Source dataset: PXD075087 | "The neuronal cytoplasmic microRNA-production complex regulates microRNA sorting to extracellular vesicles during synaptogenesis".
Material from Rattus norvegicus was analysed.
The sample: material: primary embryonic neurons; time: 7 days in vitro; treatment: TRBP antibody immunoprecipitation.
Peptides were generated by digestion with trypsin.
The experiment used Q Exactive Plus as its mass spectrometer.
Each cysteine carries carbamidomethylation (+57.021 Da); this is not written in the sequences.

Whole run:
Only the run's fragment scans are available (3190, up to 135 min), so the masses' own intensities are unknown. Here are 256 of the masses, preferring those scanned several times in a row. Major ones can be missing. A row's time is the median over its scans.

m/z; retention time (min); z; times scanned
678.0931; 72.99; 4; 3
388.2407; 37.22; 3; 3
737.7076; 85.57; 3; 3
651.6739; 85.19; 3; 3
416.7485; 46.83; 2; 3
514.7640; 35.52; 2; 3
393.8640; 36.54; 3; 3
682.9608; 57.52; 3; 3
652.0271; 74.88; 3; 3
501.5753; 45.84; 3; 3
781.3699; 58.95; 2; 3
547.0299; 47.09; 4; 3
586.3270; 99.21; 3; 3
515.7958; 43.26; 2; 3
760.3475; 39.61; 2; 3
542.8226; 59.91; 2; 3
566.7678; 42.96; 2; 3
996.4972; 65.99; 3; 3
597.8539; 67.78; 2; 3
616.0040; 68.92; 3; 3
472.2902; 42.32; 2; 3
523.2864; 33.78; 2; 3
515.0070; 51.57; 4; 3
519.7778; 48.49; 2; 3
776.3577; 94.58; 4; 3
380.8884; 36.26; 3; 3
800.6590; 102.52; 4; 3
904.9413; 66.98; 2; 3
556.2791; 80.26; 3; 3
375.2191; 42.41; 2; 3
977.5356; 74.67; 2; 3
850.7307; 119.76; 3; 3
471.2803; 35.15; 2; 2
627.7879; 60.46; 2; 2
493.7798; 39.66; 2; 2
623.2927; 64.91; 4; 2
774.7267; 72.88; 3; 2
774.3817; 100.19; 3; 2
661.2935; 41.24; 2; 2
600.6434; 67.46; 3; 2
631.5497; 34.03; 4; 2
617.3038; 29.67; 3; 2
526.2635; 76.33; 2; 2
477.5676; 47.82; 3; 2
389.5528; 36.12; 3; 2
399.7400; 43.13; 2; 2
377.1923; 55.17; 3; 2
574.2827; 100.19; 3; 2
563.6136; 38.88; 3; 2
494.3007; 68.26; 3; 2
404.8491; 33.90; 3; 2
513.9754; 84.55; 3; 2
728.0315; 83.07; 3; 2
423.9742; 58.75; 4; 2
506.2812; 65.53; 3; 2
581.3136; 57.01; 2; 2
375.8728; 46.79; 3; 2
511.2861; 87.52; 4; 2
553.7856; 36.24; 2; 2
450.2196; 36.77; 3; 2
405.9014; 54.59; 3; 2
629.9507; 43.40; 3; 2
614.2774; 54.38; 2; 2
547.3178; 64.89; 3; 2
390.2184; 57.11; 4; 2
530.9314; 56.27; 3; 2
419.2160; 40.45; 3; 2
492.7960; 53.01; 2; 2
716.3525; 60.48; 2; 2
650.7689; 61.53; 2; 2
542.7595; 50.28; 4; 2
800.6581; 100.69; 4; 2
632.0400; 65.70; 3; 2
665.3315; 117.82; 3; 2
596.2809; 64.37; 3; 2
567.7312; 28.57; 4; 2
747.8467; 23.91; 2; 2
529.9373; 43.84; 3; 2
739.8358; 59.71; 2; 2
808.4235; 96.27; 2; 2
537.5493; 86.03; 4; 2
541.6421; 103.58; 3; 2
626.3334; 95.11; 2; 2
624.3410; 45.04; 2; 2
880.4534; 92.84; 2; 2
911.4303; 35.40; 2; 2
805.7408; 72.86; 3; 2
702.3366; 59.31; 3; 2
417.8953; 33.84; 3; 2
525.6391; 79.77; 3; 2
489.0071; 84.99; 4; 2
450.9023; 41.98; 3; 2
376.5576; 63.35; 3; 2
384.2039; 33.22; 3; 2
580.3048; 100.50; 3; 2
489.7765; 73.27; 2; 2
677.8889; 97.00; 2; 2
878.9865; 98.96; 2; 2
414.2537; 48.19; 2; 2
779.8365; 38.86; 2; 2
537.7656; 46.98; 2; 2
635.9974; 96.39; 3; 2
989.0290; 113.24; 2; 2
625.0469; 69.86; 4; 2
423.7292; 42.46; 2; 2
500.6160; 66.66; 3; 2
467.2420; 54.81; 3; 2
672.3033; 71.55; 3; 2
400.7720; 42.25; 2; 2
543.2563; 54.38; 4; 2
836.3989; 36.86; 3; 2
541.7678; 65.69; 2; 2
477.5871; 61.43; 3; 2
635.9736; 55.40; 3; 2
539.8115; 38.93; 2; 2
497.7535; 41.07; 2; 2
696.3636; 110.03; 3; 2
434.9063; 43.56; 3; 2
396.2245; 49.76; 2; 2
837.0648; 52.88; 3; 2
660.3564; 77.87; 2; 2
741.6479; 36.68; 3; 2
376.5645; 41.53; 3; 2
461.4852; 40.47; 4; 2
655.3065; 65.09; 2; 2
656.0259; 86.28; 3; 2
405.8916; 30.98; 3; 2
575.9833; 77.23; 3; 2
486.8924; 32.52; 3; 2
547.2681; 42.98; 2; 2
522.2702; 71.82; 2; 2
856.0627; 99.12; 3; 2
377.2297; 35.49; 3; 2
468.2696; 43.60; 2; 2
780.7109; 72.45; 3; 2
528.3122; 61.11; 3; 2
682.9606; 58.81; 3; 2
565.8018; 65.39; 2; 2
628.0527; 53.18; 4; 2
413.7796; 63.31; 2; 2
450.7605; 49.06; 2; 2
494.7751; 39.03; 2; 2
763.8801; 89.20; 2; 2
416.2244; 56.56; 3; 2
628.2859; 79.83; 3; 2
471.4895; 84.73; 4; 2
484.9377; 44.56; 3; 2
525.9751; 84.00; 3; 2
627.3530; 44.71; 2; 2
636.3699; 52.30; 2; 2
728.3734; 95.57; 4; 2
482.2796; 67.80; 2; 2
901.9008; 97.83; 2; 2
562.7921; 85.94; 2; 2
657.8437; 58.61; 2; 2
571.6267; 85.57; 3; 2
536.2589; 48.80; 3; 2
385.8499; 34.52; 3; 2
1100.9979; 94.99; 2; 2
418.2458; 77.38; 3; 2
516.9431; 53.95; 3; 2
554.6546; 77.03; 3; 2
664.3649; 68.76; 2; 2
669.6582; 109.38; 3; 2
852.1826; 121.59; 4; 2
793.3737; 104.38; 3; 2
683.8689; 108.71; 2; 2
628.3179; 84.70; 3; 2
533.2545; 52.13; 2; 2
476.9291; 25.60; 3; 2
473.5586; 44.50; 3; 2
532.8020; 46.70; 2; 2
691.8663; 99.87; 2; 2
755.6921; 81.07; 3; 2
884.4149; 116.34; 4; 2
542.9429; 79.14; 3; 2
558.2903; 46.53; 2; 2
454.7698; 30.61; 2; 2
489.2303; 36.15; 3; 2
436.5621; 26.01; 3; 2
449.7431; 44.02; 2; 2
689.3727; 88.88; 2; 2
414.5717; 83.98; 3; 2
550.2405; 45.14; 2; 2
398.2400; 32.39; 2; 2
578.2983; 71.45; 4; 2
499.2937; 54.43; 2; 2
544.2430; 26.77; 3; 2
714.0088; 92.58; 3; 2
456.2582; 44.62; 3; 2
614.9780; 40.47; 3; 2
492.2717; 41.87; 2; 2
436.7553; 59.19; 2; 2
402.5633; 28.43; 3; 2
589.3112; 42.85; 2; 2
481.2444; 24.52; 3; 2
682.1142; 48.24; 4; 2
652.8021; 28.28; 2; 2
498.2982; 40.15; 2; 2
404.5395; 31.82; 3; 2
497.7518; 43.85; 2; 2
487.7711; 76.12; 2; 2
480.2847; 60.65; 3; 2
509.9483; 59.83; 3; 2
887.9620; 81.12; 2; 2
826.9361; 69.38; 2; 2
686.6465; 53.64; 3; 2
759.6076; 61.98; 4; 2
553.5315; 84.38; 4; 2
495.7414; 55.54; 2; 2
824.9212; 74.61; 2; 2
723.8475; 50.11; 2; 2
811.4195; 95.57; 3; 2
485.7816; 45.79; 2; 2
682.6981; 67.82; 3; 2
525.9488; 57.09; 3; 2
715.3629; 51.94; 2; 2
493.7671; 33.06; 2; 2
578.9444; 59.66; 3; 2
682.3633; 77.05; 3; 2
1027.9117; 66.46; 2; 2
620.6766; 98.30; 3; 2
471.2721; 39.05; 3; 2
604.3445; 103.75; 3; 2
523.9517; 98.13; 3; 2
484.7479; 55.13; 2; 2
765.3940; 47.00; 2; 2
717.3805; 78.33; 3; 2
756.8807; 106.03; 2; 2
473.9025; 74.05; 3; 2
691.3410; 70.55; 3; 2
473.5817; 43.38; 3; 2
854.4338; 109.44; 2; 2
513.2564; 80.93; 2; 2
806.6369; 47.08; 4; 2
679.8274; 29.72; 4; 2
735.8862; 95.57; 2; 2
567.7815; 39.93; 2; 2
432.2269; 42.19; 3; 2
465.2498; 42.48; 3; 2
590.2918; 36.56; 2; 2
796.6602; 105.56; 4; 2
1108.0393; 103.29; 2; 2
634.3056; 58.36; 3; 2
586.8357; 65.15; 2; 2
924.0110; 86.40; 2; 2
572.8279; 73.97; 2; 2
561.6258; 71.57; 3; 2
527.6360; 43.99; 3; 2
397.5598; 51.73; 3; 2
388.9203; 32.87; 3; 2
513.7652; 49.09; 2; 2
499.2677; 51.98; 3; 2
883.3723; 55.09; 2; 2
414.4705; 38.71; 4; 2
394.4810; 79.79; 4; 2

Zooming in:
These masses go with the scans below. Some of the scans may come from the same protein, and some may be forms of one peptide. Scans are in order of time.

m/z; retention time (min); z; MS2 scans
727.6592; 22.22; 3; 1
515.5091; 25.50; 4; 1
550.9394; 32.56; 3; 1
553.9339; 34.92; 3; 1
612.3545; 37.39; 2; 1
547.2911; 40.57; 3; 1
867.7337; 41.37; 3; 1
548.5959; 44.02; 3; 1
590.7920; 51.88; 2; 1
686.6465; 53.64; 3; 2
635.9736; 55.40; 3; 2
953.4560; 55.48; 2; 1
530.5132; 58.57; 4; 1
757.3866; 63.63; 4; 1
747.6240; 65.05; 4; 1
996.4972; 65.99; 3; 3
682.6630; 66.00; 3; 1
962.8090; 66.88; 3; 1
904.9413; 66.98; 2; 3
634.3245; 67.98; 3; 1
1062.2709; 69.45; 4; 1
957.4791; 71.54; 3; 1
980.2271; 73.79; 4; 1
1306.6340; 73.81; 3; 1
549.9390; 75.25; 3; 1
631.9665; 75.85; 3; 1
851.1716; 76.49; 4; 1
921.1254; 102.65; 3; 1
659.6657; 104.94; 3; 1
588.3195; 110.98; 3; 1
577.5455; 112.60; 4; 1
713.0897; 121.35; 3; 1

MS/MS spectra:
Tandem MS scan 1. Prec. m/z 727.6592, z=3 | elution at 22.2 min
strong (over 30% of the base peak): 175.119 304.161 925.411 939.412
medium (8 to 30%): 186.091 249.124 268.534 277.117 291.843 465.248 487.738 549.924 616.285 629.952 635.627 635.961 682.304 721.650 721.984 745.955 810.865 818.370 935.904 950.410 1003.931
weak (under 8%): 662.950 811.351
Candidates:
- FEQERMEQERQEQEER [90%]
Source protein: Drebrin (Dbn1, Q07266)
Fragment annotation: 175.119 = y1+, 304.161 = y2+, 818.370 = y6+, 487.738 = y7++, 616.285 = y9++, 635.627 = y14+++, 277.117 = b2+, 950.410 = b7+, 682.304 = b10++, 810.865 = b12++, 939.412 = b14++, 1003.931 = b15++, 249.124 = a2+, 721.650 = prec-H2O+++, 721.984 = prec-NH3+++, 635.961 = y14+++ 13C

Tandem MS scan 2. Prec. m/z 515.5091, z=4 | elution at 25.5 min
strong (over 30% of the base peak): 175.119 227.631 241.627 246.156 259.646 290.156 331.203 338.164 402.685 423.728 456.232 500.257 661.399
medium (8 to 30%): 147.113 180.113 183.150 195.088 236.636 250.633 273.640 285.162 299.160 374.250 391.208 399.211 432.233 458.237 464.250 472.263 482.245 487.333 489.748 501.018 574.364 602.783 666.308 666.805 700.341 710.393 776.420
Candidates:
- RQNTPLQENDSDSSLKAR [99%]
Source protein: LIM and calponin homology domains 1 (Limch1, A0A8I5XVC5)
Fragment annotation: 175.119 = y1+, 246.156 = y2+, 374.250 = y3+, 487.333 = y4+, 574.364 = y5+, 661.399 = y6+, 331.203 = y6++, 776.420 = y7+, 432.233 = y8++, 489.748 = y9++, 399.211 = b3+, 500.257 = b4+, 250.633 = b4++, 299.160 = b5++, 710.393 = b6+, 602.783 = y11-NH3++, 666.308 = y12-H2O++, 666.805 = y12-NH3++, 482.245 = b4-H2O+, 241.627 = b4-H2O++, 290.156 = b5-H2O++, 472.263 = a4+

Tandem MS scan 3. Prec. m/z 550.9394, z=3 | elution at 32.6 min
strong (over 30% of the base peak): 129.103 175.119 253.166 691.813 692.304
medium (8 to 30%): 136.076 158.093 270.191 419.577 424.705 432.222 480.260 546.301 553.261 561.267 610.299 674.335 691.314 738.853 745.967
Candidates:
- LRFEQERMEQER [99%]
Source protein: Drebrin (Dbn1, Q07266)
Fragment annotation: 175.119 = y1+, 432.222 = y3+, 561.267 = y4+, 692.304 = y5+, 424.705 = y6++, 553.261 = y8++, 691.314 = y10++, 270.191 = b2+, 546.301 = b4+, 480.260 = b7++, 610.299 = b9++, 674.335 = b10++, 738.853 = b11++, 158.093 = y1-NH3+, 253.166 = b2-NH3+

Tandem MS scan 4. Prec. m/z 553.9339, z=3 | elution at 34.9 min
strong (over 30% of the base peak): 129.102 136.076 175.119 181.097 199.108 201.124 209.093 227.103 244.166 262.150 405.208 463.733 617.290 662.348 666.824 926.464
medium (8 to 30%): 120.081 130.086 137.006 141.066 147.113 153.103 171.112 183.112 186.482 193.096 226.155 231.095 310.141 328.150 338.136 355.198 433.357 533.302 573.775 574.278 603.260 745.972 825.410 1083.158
Candidates:
- TPEVSGYTYEKTER [99%]
Source protein: Microtubule-associated protein 1B (Map1b, P15205)
Fragment annotation: 175.119 = y1+, 405.208 = y3+, 533.302 = y4+, 662.348 = y5+, 825.410 = y6+, 926.464 = y7+, 463.733 = y7++, 573.775 = y9++, 617.290 = y10++, 666.824 = y11++, 199.108 = b2+, 328.150 = b3+, 181.097 = b2-H2O+, 310.141 = b3-H2O+, 171.112 = a2+, 209.093 = int(PE-H2O), 227.103 = int(PE), 231.095 = int(TE), 136.076 = Imm-Y, 574.278 = y9++ 13C

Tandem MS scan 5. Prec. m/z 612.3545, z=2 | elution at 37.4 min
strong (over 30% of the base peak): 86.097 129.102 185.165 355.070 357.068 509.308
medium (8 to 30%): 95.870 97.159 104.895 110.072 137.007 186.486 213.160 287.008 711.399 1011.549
Candidates:
- LVGATATTPPAPK [90%]
Source protein: UAP56-interacting factor (Fyttd1, Q7TQ84)
Fragment annotation: 509.308 = y5+, 711.399 = y7+, 1011.549 = y11+, 213.160 = b2+, 129.102 = y1-H2O+, 185.165 = a2+, 86.097 = Imm-L/I

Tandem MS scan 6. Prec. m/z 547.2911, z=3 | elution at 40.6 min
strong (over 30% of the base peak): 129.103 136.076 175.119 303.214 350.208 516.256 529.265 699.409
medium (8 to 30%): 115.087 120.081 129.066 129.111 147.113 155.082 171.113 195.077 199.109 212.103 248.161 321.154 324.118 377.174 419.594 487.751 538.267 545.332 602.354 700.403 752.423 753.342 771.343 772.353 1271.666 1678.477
Candidates:
- EKEDPTAVAPGPSLTK [90%]
Source protein: LIM and calponin homology domains 1 (Limch1, A0A8I5XVC5)
Fragment annotation: 147.113 = y1+, 248.161 = y2+, 545.332 = y5+, 602.354 = y6+, 699.409 = y7+, 350.208 = y7++, 771.343 = b7+, 129.103 = y1-H2O+, 752.423 = y8-H2O+, 753.342 = b7-H2O+, 377.174 = b7-H2O++

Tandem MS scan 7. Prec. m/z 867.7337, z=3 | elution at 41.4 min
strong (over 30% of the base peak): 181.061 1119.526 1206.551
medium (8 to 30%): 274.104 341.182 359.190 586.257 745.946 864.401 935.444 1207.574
Candidates:
- ESGLPEEHSSLTQSPSANSENSVSK [60%]
Source protein: LIM and calponin homology domains 1 (Limch1, A0A8I5XVC5), if the peptide is right
Fragment annotation: 864.401 = y8+, 935.444 = y9+, 1119.526 = y11+, 1206.551 = y12+, 274.104 = b3+

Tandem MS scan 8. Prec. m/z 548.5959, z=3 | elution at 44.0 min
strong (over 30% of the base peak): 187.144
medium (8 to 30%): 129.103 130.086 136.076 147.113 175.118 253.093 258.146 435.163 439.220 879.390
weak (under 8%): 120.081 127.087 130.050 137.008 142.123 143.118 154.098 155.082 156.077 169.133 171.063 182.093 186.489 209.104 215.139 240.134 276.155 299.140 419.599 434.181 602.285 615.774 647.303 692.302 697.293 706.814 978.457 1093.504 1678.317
Candidates:
- TIQAHDVGGYYYEK [99%]
Source protein: Microtubule-associated protein 1B (Map1b, P15205)
Fragment annotation: 147.113 = y1+, 276.155 = y2+, 439.220 = y3+, 602.285 = y4+, 879.390 = y7+, 978.457 = y8+, 615.774 = y10++, 215.139 = b2+, 129.103 = y1-H2O+, 130.086 = y1-NH3+, 258.146 = y2-H2O+, 706.814 = y12-NH3++, 187.144 = a2+, 209.104 = int(AH), 253.093 = int(HD), 136.076 = Imm-Y

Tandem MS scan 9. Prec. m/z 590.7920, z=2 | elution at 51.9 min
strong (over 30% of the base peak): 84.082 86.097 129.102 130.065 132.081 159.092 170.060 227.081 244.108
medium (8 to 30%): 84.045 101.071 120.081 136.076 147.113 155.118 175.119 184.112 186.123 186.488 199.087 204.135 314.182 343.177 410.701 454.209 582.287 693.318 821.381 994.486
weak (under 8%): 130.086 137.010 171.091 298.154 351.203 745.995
Candidates:
- WGVQQSSGFGK [99%]
Source protein: UAP56-interacting factor (Fyttd1, Q7TQ84)
Fragment annotation: 147.113 = y1+, 204.135 = y2+, 351.203 = y3+, 582.287 = y6+, 244.108 = b2+, 343.177 = b3+, 129.102 = y1-H2O+, 130.086 = y1-NH3+, 186.123 = y2-H2O+, 693.318 = y7-NH3+, 821.381 = y8-NH3+, 410.701 = y8-H2O++, 454.209 = b4-NH3+, 84.045 = Imm-Q-NH3, 84.082 = Imm-K-NH3, 101.071 = Imm-Q, 120.081 = Imm-F, 159.092 = Imm-W

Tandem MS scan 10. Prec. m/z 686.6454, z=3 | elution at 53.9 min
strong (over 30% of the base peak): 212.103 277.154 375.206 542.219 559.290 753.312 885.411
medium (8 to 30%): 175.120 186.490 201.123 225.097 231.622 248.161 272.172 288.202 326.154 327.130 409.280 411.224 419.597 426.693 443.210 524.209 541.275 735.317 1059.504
Candidates:
- SHSTEPNVSSFPNDPSPMK [90%]
Source protein: LIM and calponin homology domains 1 (Limch1, A0A8I5XVC5)
Fragment annotation: 375.206 = y3+, 231.622 = y4++, 559.290 = y5+, 885.411 = y8+, 443.210 = y8++, 225.097 = b2+, 542.219 = b5+, 753.312 = b7+, 426.693 = b8++, 541.275 = y5-H2O+, 524.209 = b5-H2O+, 212.103 = int(PN), 327.130 = int(PND)

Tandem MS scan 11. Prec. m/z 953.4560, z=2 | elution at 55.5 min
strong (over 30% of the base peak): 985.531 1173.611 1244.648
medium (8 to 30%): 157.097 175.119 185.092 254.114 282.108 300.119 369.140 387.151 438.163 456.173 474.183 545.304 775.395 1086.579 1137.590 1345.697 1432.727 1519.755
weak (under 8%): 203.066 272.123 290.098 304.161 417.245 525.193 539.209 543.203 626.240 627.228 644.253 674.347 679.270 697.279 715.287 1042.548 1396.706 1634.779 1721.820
Candidates:
- SPSDSSTASTPITEQIER [99%]
Source protein: Drebrin (Dbn1, Q07266)
Fragment annotation: 175.119 = y1+, 304.161 = y2+, 417.245 = y3+, 545.304 = y4+, 674.347 = y5+, 775.395 = y6+, 985.531 = y8+, 1086.579 = y9+, 1173.611 = y10+, 1244.648 = y11+, 1345.697 = y12+, 1432.727 = y13+, 1519.755 = y14+, 1634.779 = y15+, 1721.820 = y16+, 185.092 = b2+, 272.123 = b3+, 387.151 = b4+, 474.183 = b5+, 254.114 = b3-H2O+, 369.140 = b4-H2O+, 456.173 = b5-H2O+, 543.203 = b6-H2O+, 644.253 = b7-H2O+, 715.287 = b8-H2O+, 157.097 = a2+, 203.066 = int(SD), 282.108 = int(PSD-H2O), 290.098 = int(SDS), 300.119 = int(PSD)

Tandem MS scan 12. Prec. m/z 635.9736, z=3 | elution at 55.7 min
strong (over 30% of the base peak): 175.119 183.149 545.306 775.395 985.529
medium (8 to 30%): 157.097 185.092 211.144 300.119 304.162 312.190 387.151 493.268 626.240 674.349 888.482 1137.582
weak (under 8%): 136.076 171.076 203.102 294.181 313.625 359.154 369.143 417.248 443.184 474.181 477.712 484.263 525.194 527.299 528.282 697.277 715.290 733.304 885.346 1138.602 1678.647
Same neutral mass as scan 11, at another charge and at about the same time. Shared peaks include that scan's b5+, y1+, y2+, y3+, y4+, y5+, y6+ and y8+.
Candidates:
- SPSDSSTASTPITEQIER [99%]
Source protein: Drebrin (Dbn1, Q07266)
Fragment annotation: 175.119 = y1+, 304.162 = y2+, 417.248 = y3+, 545.306 = y4+, 674.349 = y5+, 775.395 = y6+, 888.482 = y7+, 985.529 = y8+, 493.268 = y8++, 185.092 = b2+, 387.151 = b4+, 474.181 = b5+, 733.304 = b8+, 527.299 = y4-H2O+, 528.282 = y4-NH3+, 484.263 = y8-H2O++, 369.143 = b4-H2O+, 715.290 = b8-H2O+, 157.097 = a2+, 359.154 = a4+, 183.149 = int(PI-CO), 211.144 = int(PI), 294.181 = int(TPI-H2O), 300.119 = int(PSD), 312.190 = int(TPI)

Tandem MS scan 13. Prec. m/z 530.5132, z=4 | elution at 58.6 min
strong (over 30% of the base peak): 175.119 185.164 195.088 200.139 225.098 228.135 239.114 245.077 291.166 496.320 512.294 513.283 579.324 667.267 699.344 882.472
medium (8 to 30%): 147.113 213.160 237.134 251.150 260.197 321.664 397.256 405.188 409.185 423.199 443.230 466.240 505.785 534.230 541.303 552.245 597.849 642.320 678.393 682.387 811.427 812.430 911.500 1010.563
Candidates:
- HSPTEDEEIAKAEADVHIK [99%]
Source protein: Microtubule-associated protein 1B (Map1b, P15205)
Fragment annotation: 147.113 = y1+, 260.197 = y2+, 397.256 = y3+, 496.320 = y4+, 682.387 = y6+, 228.135 = y6+++, 811.427 = y7+, 882.472 = y8+, 1010.563 = y9+, 505.785 = y9++, 541.303 = y10++, 597.849 = y11++, 225.098 = b2+, 423.199 = b4+, 552.245 = b5+, 667.267 = b6+, 405.188 = b4-H2O+, 534.230 = b5-H2O+, 200.139 = int(AK), 237.134 = int(VH), 245.077 = int(ED), 251.150 = int(HI)

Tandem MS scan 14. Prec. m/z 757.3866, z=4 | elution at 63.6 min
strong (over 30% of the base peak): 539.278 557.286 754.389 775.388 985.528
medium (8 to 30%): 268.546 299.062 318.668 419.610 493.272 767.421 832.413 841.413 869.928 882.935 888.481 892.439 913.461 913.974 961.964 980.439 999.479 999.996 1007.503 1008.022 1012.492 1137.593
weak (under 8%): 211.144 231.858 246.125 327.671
Compared with scan 12, this peptide measures about 1120.62 Da heavier. Shared peaks include that scan's y6+, y7+, y8+ and y8++.
Candidates:
- RMAPTPIPTRSPSDSSTASTPITEQIER [90%]
Source protein: Drebrin (Dbn1, Q07266)
Fragment annotation: 775.388 = y6+, 888.481 = y7+, 985.528 = y8+, 493.272 = y8++, 557.286 = b5+, 327.671 = b6++, 767.421 = b7+, 754.389 = b14++, 841.413 = b16++, 539.278 = b5-H2O+, 318.668 = b6-H2O++, 832.413 = b16-H2O++, 882.935 = b17-H2O++, 961.964 = b19-H2O++, 1012.492 = b20-H2O++, 211.144 = int(PI)

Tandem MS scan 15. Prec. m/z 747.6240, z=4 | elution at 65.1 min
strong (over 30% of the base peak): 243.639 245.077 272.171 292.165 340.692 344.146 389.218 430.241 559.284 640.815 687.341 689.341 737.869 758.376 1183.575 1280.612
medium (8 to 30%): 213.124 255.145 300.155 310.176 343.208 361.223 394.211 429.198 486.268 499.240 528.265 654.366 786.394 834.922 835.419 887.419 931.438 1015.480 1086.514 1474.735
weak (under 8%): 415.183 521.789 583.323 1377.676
Candidates:
- ALDEVTSSQPPPPPPPPPPAQEAQESAPR [99%]
Source protein: Drebrin (Dbn1, Q07266)
Fragment annotation: 272.171 = y2+, 343.208 = y3+, 430.241 = y4+, 559.284 = y5+, 687.341 = y6+, 758.376 = y7+, 887.419 = y8+, 1015.480 = y9+, 1086.514 = y10+, 1183.575 = y11+, 1280.612 = y12+, 640.815 = y12++, 1377.676 = y13+, 689.341 = y13++, 1474.735 = y14+, 737.869 = y14++, 786.394 = y15++, 834.922 = y16++, 300.155 = b3+, 429.198 = b4+, 528.265 = b5+, 931.438 = b9+, 255.145 = y2-NH3+, 499.240 = y9-H2O++, 245.077 = int(DE), 292.165 = int(PPP), 344.146 = int(DEV), 389.218 = int(PPPP), 394.211 = int(PPAQ), 486.268 = int(PPPPP), 583.323 = int(PPPPPP), 835.419 = y16++ 13C

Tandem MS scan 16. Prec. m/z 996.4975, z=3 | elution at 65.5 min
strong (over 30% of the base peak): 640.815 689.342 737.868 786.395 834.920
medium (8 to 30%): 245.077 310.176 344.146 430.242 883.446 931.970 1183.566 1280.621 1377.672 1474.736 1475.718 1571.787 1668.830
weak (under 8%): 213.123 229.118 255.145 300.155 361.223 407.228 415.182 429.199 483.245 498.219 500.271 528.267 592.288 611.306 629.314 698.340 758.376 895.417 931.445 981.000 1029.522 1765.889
Same neutral mass as scan 15, in a different charge state and at about the same time. The peaks in common include that scan's y12+, y12++, y13+, y13++, y14+, y14++, y15++ and y16++.
Candidates:
- ALDEVTSSQPPPPPPPPPPAQEAQESAPR [99%]
Source protein: Drebrin (Dbn1, Q07266)
Fragment annotation: 430.242 = y4+, 758.376 = y7+, 1183.566 = y11+, 592.288 = y11++, 1280.621 = y12+, 640.815 = y12++, 1377.672 = y13+, 689.342 = y13++, 1474.736 = y14+, 737.868 = y14++, 1571.787 = y15+, 786.395 = y15++, 1668.830 = y16+, 834.920 = y16++, 1765.889 = y17+, 883.446 = y17++, 931.970 = y18++, 300.155 = b3+, 429.199 = b4+, 528.267 = b5+, 629.314 = b6+, 931.445 = b9+, 255.145 = y2-NH3+, 611.306 = b6-H2O+, 698.340 = b7-H2O+, 500.271 = a5+, 229.118 = int(LD), 245.077 = int(DE), 344.146 = int(DEV)

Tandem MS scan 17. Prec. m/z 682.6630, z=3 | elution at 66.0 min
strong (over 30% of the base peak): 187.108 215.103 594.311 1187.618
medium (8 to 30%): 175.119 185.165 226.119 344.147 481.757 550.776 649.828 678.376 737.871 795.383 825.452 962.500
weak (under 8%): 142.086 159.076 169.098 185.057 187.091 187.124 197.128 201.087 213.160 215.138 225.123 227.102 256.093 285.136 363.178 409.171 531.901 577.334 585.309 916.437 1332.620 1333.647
Candidates:
- DVELDSAEPQHFTTTVTR [99%]
Source protein: LIM and calponin homology domains 1 (Limch1, A0A8I5XVC5)
Fragment annotation: 175.119 = y1+, 577.334 = y5+, 678.376 = y6+, 825.452 = y7+, 962.500 = y8+, 481.757 = y8++, 1187.618 = y10+, 594.311 = y10++, 737.871 = y13++, 795.383 = y14++, 916.437 = y16++, 215.103 = b2+, 344.147 = b3+, 585.309 = y10-H2O++, 649.828 = y11-H2O++, 187.108 = a2+, 159.076 = int(SA), 201.087 = int(AE), 226.119 = int(PQ), 227.102 = int(EP), 285.136 = int(HF), 363.178 = int(PQH)

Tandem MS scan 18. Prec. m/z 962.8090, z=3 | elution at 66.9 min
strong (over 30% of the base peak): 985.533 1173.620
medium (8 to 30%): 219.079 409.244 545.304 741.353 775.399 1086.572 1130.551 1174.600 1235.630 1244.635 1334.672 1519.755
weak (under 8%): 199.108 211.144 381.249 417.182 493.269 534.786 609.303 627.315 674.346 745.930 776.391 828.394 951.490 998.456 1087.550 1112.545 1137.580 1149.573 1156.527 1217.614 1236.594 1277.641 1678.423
Compared with scan 14, the neutral mass is about 140.11 Da lighter. The peaks in common include that scan's y6+, y8+ and y8++. Moved by the same mass: that scan's b5+ to 417.182 (b4+ here), b7+ to 627.315 (b6+ here).
Candidates:
- M[Oxidation]APTPIPTRSPSDSSTASTPITEQIER [90%]
Source protein: Drebrin (Dbn1, Q07266)
Fragment annotation: 545.304 = y4+, 674.346 = y5+, 775.399 = y6+, 985.533 = y8+, 493.269 = y8++, 1086.572 = y9+, 1173.620 = y10+, 1244.635 = y11+, 1519.755 = y14+, 1130.551 = y21++, 1235.630 = y23++, 1334.672 = y25++, 219.079 = b2+, 417.182 = b4+, 627.315 = b6+, 534.786 = b10++, 1277.641 = y24-NH3++, 609.303 = b6-H2O+, 199.108 = int(PT), 211.144 = int(PI), 409.244 = int(PTPI)

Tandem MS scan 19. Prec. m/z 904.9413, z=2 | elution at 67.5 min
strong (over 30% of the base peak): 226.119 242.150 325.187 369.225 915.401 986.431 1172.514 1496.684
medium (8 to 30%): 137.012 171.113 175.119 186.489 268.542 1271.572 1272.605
Candidates:
- VAAAPQVWAGCAEEPPR [99%]
Source protein: Drebrin (Dbn1, Q07266)
Fragment annotation: 175.119 = y1+, 369.225 = y3+, 915.401 = y8+, 986.431 = y9+, 1172.514 = y10+, 1271.572 = y11+, 1496.684 = y13+, 171.113 = b2+, 242.150 = b3+, 226.119 = int(PQ), 325.187 = int(PQV)

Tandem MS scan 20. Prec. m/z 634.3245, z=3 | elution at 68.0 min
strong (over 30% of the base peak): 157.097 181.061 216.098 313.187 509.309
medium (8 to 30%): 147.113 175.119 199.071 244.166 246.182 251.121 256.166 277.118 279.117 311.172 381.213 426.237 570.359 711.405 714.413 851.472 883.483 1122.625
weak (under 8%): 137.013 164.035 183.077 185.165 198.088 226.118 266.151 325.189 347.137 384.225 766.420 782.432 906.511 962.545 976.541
Candidates:
- SQMFEGVATVHGSPVQVK [90%]
Source protein: LIM and calponin homology domains 1 (Limch1, A0A8I5XVC5)
Fragment annotation: 147.113 = y1+, 246.182 = y2+, 570.359 = y5+, 714.413 = y7+, 851.472 = y8+, 426.237 = y8++, 1122.625 = y11+, 216.098 = b2+, 347.137 = b3+, 198.088 = b2-H2O+, 199.071 = b2-NH3+, 325.189 = int(PVQ)

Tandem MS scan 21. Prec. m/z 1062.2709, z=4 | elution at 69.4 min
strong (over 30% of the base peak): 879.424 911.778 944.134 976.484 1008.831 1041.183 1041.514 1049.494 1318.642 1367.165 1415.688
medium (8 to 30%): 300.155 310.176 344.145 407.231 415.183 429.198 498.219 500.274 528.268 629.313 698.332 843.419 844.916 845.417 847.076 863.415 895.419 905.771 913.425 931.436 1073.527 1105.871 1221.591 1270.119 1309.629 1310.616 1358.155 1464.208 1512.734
Against scan 16, the neutral mass is about 1258.58 Da heavier. The peaks in common include scan 16's b3+, b4+, b5+, b6+ and b9+. Shifted by that mass, divided by the ion's charge: scan 16's y11++ to 1221.591 (y22++ here), y12++ to 1270.119 (y23++ here), y13++ to 1318.642 (y24++ here), y14++ to 1367.165 (y25++ here), y15++ to 1415.688 (y26++ here).
Candidates:
- ALDEVTSSQPPPPPPPPPPAQEAQESAPRLDGEEVCKEAK [90%]
Source protein: Drebrin (Dbn1, Q07266)
Fragment annotation: 863.415 = y7+, 1049.494 = y9+, 844.916 = y15++, 1073.527 = y19++, 1221.591 = y22++, 1270.119 = y23++, 847.076 = y23+++, 1318.642 = y24++, 879.424 = y24+++, 1367.165 = y25++, 911.778 = y25+++, 1415.688 = y26++, 944.134 = y26+++, 1464.208 = y27++, 976.484 = y27+++, 1512.734 = y28++, 1008.831 = y28+++, 1041.183 = y29+++, 1105.871 = y31+++, 300.155 = b3+, 429.198 = b4+, 528.268 = b5+, 629.313 = b6+, 931.436 = b9+, 845.417 = y7-H2O+, 1309.629 = y24-H2O++, 1358.155 = y25-H2O++, 698.332 = b7-H2O+, 913.425 = b9-H2O+, 500.274 = a5+, 344.145 = int(DEV), 415.183 = int(LDGE), 1041.514 = y29+++ 13C

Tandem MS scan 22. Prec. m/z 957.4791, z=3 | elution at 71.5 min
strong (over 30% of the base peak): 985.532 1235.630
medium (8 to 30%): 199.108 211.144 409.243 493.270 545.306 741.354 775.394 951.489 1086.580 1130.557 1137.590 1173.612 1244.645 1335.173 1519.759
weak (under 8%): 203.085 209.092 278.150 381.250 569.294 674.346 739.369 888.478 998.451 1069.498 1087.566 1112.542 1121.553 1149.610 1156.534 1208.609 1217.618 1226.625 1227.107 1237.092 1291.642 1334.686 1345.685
Compared with scan 18, the neutral mass is about 15.99 Da lighter. Recurring here: that scan's y8++, y9+, y10+, y11+, y14+, y21++, y23++ and y25++. Shifted by that mass: scan 18's b2+ to 203.085.
Candidates:
- MAPTPIPTRSPSDSSTASTPITEQIER [99%]
Source protein: Drebrin (Dbn1, Q07266)
Fragment annotation: 545.306 = y4+, 674.346 = y5+, 775.394 = y6+, 888.478 = y7+, 985.532 = y8+, 493.270 = y8++, 1086.580 = y9+, 1173.612 = y10+, 1244.645 = y11+, 1345.685 = y12+, 1519.759 = y14+, 1130.557 = y21++, 1235.630 = y23++, 1334.686 = y25++, 203.085 = b2+, 1149.610 = b11+, 1121.553 = y21-H2O++, 1227.107 = y23-NH3++, 199.108 = int(PT), 211.144 = int(PI), 409.243 = int(PTPI), 569.294 = int(PITEQ)

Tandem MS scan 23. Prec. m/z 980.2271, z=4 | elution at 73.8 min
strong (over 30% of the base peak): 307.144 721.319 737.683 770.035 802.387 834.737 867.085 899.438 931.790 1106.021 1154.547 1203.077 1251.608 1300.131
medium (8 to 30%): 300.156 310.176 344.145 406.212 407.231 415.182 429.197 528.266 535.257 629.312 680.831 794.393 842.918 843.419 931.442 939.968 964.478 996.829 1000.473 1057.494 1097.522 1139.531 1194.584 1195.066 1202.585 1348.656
Against scan 21, this peptide measures about 328.18 Da lighter. Recurring here: scan 21's b3+, b4+, b5+, b6+ and b9+. Shifted by that mass, divided by the ion's charge: that scan's y9+ to 721.319 (y6+ here), y15++ to 680.831 (y12++ here), y22++ to 1057.494 (y19++ here), y23++ to 1106.021 (y20++ here), y23+++ to 737.683 (y20+++ here).
Candidates:
- ALDEVTSSQPPPPPPPPPPAQEAQESAPRLDGEEVCK [99%]
Source protein: Drebrin (Dbn1, Q07266)
Fragment annotation: 307.144 = y2+, 406.212 = y3+, 535.257 = y4+, 721.319 = y6+, 1202.585 = y10+, 680.831 = y12++, 1057.494 = y19++, 1106.021 = y20++, 737.683 = y20+++, 1154.547 = y21++, 770.035 = y21+++, 1203.077 = y22++, 802.387 = y22+++, 1251.608 = y23++, 834.737 = y23+++, 1300.131 = y24++, 867.085 = y24+++, 1348.656 = y25++, 899.438 = y25+++, 931.790 = y26+++, 300.156 = b3+, 429.197 = b4+, 528.266 = b5+, 629.312 = b6+, 931.442 = b9+, 344.145 = int(DEV), 415.182 = int(LDGE)

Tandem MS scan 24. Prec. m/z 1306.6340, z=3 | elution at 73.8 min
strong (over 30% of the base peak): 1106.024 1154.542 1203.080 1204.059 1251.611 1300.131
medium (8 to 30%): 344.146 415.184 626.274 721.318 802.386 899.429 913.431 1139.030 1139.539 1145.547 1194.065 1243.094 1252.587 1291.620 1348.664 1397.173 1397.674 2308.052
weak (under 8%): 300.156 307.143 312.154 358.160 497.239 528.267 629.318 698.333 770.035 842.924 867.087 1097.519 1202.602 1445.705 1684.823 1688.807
Same neutral mass as scan 23, in a different charge state and at about the same time. Shared peaks include scan 23's y6+, y10+, y20++, y21++, y22++, y23++, y24++ and y25++.
Candidates:
- ALDEVTSSQPPPPPPPPPPAQEAQESAPRLDGEEVCK [90%]
Source protein: Drebrin (Dbn1, Q07266)
Fragment annotation: 307.143 = y2+, 721.318 = y6+, 1202.602 = y10+, 1688.807 = y15+, 1106.024 = y20++, 2308.052 = y21+, 1154.542 = y21++, 1203.080 = y22++, 1251.611 = y23++, 1300.131 = y24++, 1348.664 = y25++, 1397.173 = y26++, 1445.705 = y27++, 300.156 = b3+, 528.267 = b5+, 629.318 = b6+, 1097.519 = y20-NH3++, 1145.547 = y21-H2O++, 1194.065 = y22-H2O++, 1243.094 = y23-NH3++, 1291.620 = y24-NH3++, 698.333 = b7-H2O+, 913.431 = b9-H2O+, 344.146 = int(DEV), 358.160 = int(LDE), 415.184 = int(LDGE), 497.239 = int(PAQEA), 1397.674 = y26++ 13C

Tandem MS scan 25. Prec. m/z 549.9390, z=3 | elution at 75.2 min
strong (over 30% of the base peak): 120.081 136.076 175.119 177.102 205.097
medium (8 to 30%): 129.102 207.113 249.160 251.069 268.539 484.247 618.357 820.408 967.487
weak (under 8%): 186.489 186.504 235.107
Candidates:
- GFAYIEFSDKESVR [90%]
Source protein: Polyadenylate-binding protein 2 (Pabpn1, A0A8I6A5F1)
Fragment annotation: 175.119 = y1+, 618.357 = y5+, 820.408 = y7+, 967.487 = y8+, 484.247 = y8++, 205.097 = b2+, 177.102 = a2+, 207.113 = int(AY-CO), 235.107 = int(AY), 120.081 = Imm-F, 136.076 = Imm-Y

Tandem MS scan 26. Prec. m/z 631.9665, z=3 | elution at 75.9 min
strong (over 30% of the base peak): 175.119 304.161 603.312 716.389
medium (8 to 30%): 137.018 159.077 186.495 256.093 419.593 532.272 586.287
Candidates:
- ASDAEIMSSQSALALDER [90%]
Source protein: Microtubule-associated protein 1B (Map1b, P15205)
Fragment annotation: 175.119 = y1+, 304.161 = y2+, 532.272 = y4+, 603.312 = y5+, 716.389 = y6+, 159.077 = b2+, 586.287 = y5-NH3+, 256.093 = b3-H2O+

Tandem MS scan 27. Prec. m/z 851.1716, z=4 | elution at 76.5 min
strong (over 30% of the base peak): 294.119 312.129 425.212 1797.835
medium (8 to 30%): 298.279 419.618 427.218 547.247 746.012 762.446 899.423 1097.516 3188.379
Candidates:
- SSHLPTEVTEKPQAVPVSFEFTEAKDENER [60%]
Source protein: Microtubule-associated protein 1B (Map1b, P15205), if the peptide is right
Fragment annotation: 547.247 = y4+, 1797.835 = y15+, 899.423 = y15++, 312.129 = b3+, 425.212 = b4+, 294.119 = b3-H2O+, 427.218 = int(PTEV)

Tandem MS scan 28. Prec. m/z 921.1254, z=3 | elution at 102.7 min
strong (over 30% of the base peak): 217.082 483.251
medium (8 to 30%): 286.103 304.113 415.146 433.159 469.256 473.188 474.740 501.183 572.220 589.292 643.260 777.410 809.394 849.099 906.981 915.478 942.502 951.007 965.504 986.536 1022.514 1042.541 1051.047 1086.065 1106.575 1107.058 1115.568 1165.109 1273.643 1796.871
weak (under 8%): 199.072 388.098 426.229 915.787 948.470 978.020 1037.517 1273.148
Candidates:
- SESEVEEAAAIIAQRPDNPREFFR [99%]
Source protein: Drebrin (Dbn1, Q07266)
Fragment annotation: 469.256 = y3+, 426.229 = y6++, 965.504 = y7+, 483.251 = y7++, 589.292 = y9++, 915.478 = y15++, 951.007 = y16++, 986.536 = y17++, 1051.047 = y18++, 1115.568 = y19++, 1165.109 = y20++, 1273.148 = y22++, 849.099 = y22+++, 217.082 = b2+, 304.113 = b3+, 433.159 = b4+, 1796.871 = b17+, 948.470 = y7-NH3+, 474.740 = y7-NH3++, 906.981 = y15-NH3++, 942.502 = y16-NH3++, 978.020 = y17-NH3++, 1042.541 = y18-NH3++, 1106.575 = y19-H2O++, 1107.058 = y19-NH3++, 199.072 = b2-H2O+, 286.103 = b3-H2O+, 415.146 = b4-H2O+, 643.260 = b6-H2O+, 1273.643 = y22++ 13C

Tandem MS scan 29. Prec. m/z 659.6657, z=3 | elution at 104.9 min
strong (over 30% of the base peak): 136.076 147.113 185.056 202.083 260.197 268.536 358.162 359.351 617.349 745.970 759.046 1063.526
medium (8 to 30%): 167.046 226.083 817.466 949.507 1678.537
Candidates:
- SNENLDKIDMSLDEIIK [90%]
Source protein: UAP56-interacting factor (Fyttd1, Q7TQ84)
Fragment annotation: 147.113 = y1+, 260.197 = y2+, 617.349 = y5+, 817.466 = y7+, 1063.526 = y9+, 202.083 = b2+, 185.056 = b2-NH3+, 358.162 = int(LDE)

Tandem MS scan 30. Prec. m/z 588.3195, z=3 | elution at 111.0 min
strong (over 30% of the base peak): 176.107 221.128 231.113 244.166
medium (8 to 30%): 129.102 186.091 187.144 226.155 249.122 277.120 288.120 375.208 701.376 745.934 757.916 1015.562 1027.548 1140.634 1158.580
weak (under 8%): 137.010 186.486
Candidates:
- FTISEAVLERLEMPK [90%]
Source protein: LIM and calponin homology domains 1 (Limch1, A0A8I5XVC5)
Fragment annotation: 244.166 = y2+, 375.208 = y3+, 1015.562 = y8+, 701.376 = y12++, 757.916 = y13++, 249.122 = b2+, 129.102 = y1-H2O+, 226.155 = y2-H2O+, 231.113 = b2-H2O+, 221.128 = a2+, 288.120 = int(SEA)

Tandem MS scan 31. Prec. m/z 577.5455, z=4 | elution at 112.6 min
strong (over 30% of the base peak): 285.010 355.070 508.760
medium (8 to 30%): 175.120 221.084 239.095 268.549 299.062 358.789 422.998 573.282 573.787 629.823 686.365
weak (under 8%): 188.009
Candidates:
- NFHVFYQLLEGGEEEALRR [90%]
Source protein: Unconventional myosin-Ic (Myo1c, Q63355)
Fragment annotation: 175.120 = y1+, 508.760 = y9++, 573.282 = y10++, 629.823 = y11++, 686.365 = y12++, 573.787 = y10++ 13C

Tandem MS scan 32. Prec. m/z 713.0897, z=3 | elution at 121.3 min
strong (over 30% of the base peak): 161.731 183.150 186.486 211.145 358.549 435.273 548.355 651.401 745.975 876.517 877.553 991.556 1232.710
Candidates:
- INRLPTPIAGLDNTILFLR [90%]
Source protein: LIM and calponin homology domains 1 (Limch1, A0A8I5XVC5)
Fragment annotation: 435.273 = y3+, 548.355 = y4+, 876.517 = y7+, 991.556 = y8+, 1232.710 = y11+, 183.150 = int(LP-CO), 211.145 = int(LP)

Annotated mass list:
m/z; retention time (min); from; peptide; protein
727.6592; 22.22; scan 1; FEQERMEQERQEQEER; Dbn1
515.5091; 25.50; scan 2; RQNTPLQENDSDSSLKAR; Limch1
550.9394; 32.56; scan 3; LRFEQERMEQER; Dbn1
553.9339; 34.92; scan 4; TPEVSGYTYEKTER; Map1b
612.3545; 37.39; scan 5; LVGATATTPPAPK; Fyttd1
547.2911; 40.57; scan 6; EKEDPTAVAPGPSLTK; Limch1
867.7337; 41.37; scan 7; ESGLPEEHSSLTQSPSANSENSVSK (uncertain); Limch1, if the peptide is right
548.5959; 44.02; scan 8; TIQAHDVGGYYYEK; Map1b
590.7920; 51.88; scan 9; WGVQQSSGFGK; Fyttd1
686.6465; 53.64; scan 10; SHSTEPNVSSFPNDPSPMK; Limch1
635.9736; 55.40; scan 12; SPSDSSTASTPITEQIER; Dbn1
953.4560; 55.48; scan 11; SPSDSSTASTPITEQIER; Dbn1
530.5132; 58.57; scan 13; HSPTEDEEIAKAEADVHIK; Map1b
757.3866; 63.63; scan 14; RMAPTPIPTRSPSDSSTASTPITEQIER; Dbn1
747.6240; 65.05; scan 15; ALDEVTSSQPPPPPPPPPPAQEAQESAPR; Dbn1
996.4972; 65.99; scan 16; ALDEVTSSQPPPPPPPPPPAQEAQESAPR; Dbn1
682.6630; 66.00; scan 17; DVELDSAEPQHFTTTVTR; Limch1
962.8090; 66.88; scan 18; M[Oxidation]APTPIPTRSPSDSSTASTPITEQIER; Dbn1
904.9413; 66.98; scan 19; VAAAPQVWAGCAEEPPR; Dbn1
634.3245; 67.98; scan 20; SQMFEGVATVHGSPVQVK; Limch1
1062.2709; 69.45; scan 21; ALDEVTSSQPPPPPPPPPPAQEAQESAPRLDGEEVCKEAK; Dbn1
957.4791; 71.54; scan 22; MAPTPIPTRSPSDSSTASTPITEQIER; Dbn1
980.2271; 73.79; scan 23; ALDEVTSSQPPPPPPPPPPAQEAQESAPRLDGEEVCK; Dbn1
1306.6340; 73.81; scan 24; ALDEVTSSQPPPPPPPPPPAQEAQESAPRLDGEEVCK; Dbn1
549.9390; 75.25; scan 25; GFAYIEFSDKESVR; Pabpn1
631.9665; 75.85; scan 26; ASDAEIMSSQSALALDER; Map1b
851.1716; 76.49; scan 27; SSHLPTEVTEKPQAVPVSFEFTEAKDENER (uncertain); Map1b, if the peptide is right
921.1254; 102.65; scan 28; SESEVEEAAAIIAQRPDNPREFFR; Dbn1
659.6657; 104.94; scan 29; SNENLDKIDMSLDEIIK; Fyttd1
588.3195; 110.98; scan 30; FTISEAVLERLEMPK; Limch1
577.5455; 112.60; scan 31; NFHVFYQLLEGGEEEALRR; Myo1c
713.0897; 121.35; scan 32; INRLPTPIAGLDNTILFLR; Limch1

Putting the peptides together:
- Scans 1, 3, 11, 12, 14, 15, 16, 18, 19, 21, 22, 23, 24 and 28: 10 peptides of Drebrin (Dbn1, Q07266). These scans cover residues 204-221, 272-295 and 373-457 of its 707 residues.
- Scans 2, 6, 10, 17, 20, 30 and 32: 7 peptides of LIM and calponin homology domains 1 (Limch1, A0A8I5XVC5). These scans cover residues 69-87, 900-914, 919-937, 1025-1058, 1103-1120 and 1345-1362 of its 1561 residues. Scan 7 may belong here too.
- Scans 4, 8, 13 and 26: 4 peptides of Microtubule-associated protein 1B (Map1b, P15205). These scans cover residues 962-980, 1470-1487, 1888-1901 and 1959-1972 of its 2461 residues. Scan 27 may belong here too.
- Scans 5, 9 and 29: 3 peptides of UAP56-interacting factor (Fyttd1, Q7TQ84). These scans cover residues 8-20, 23-39 and 71-81 of its 317 residues.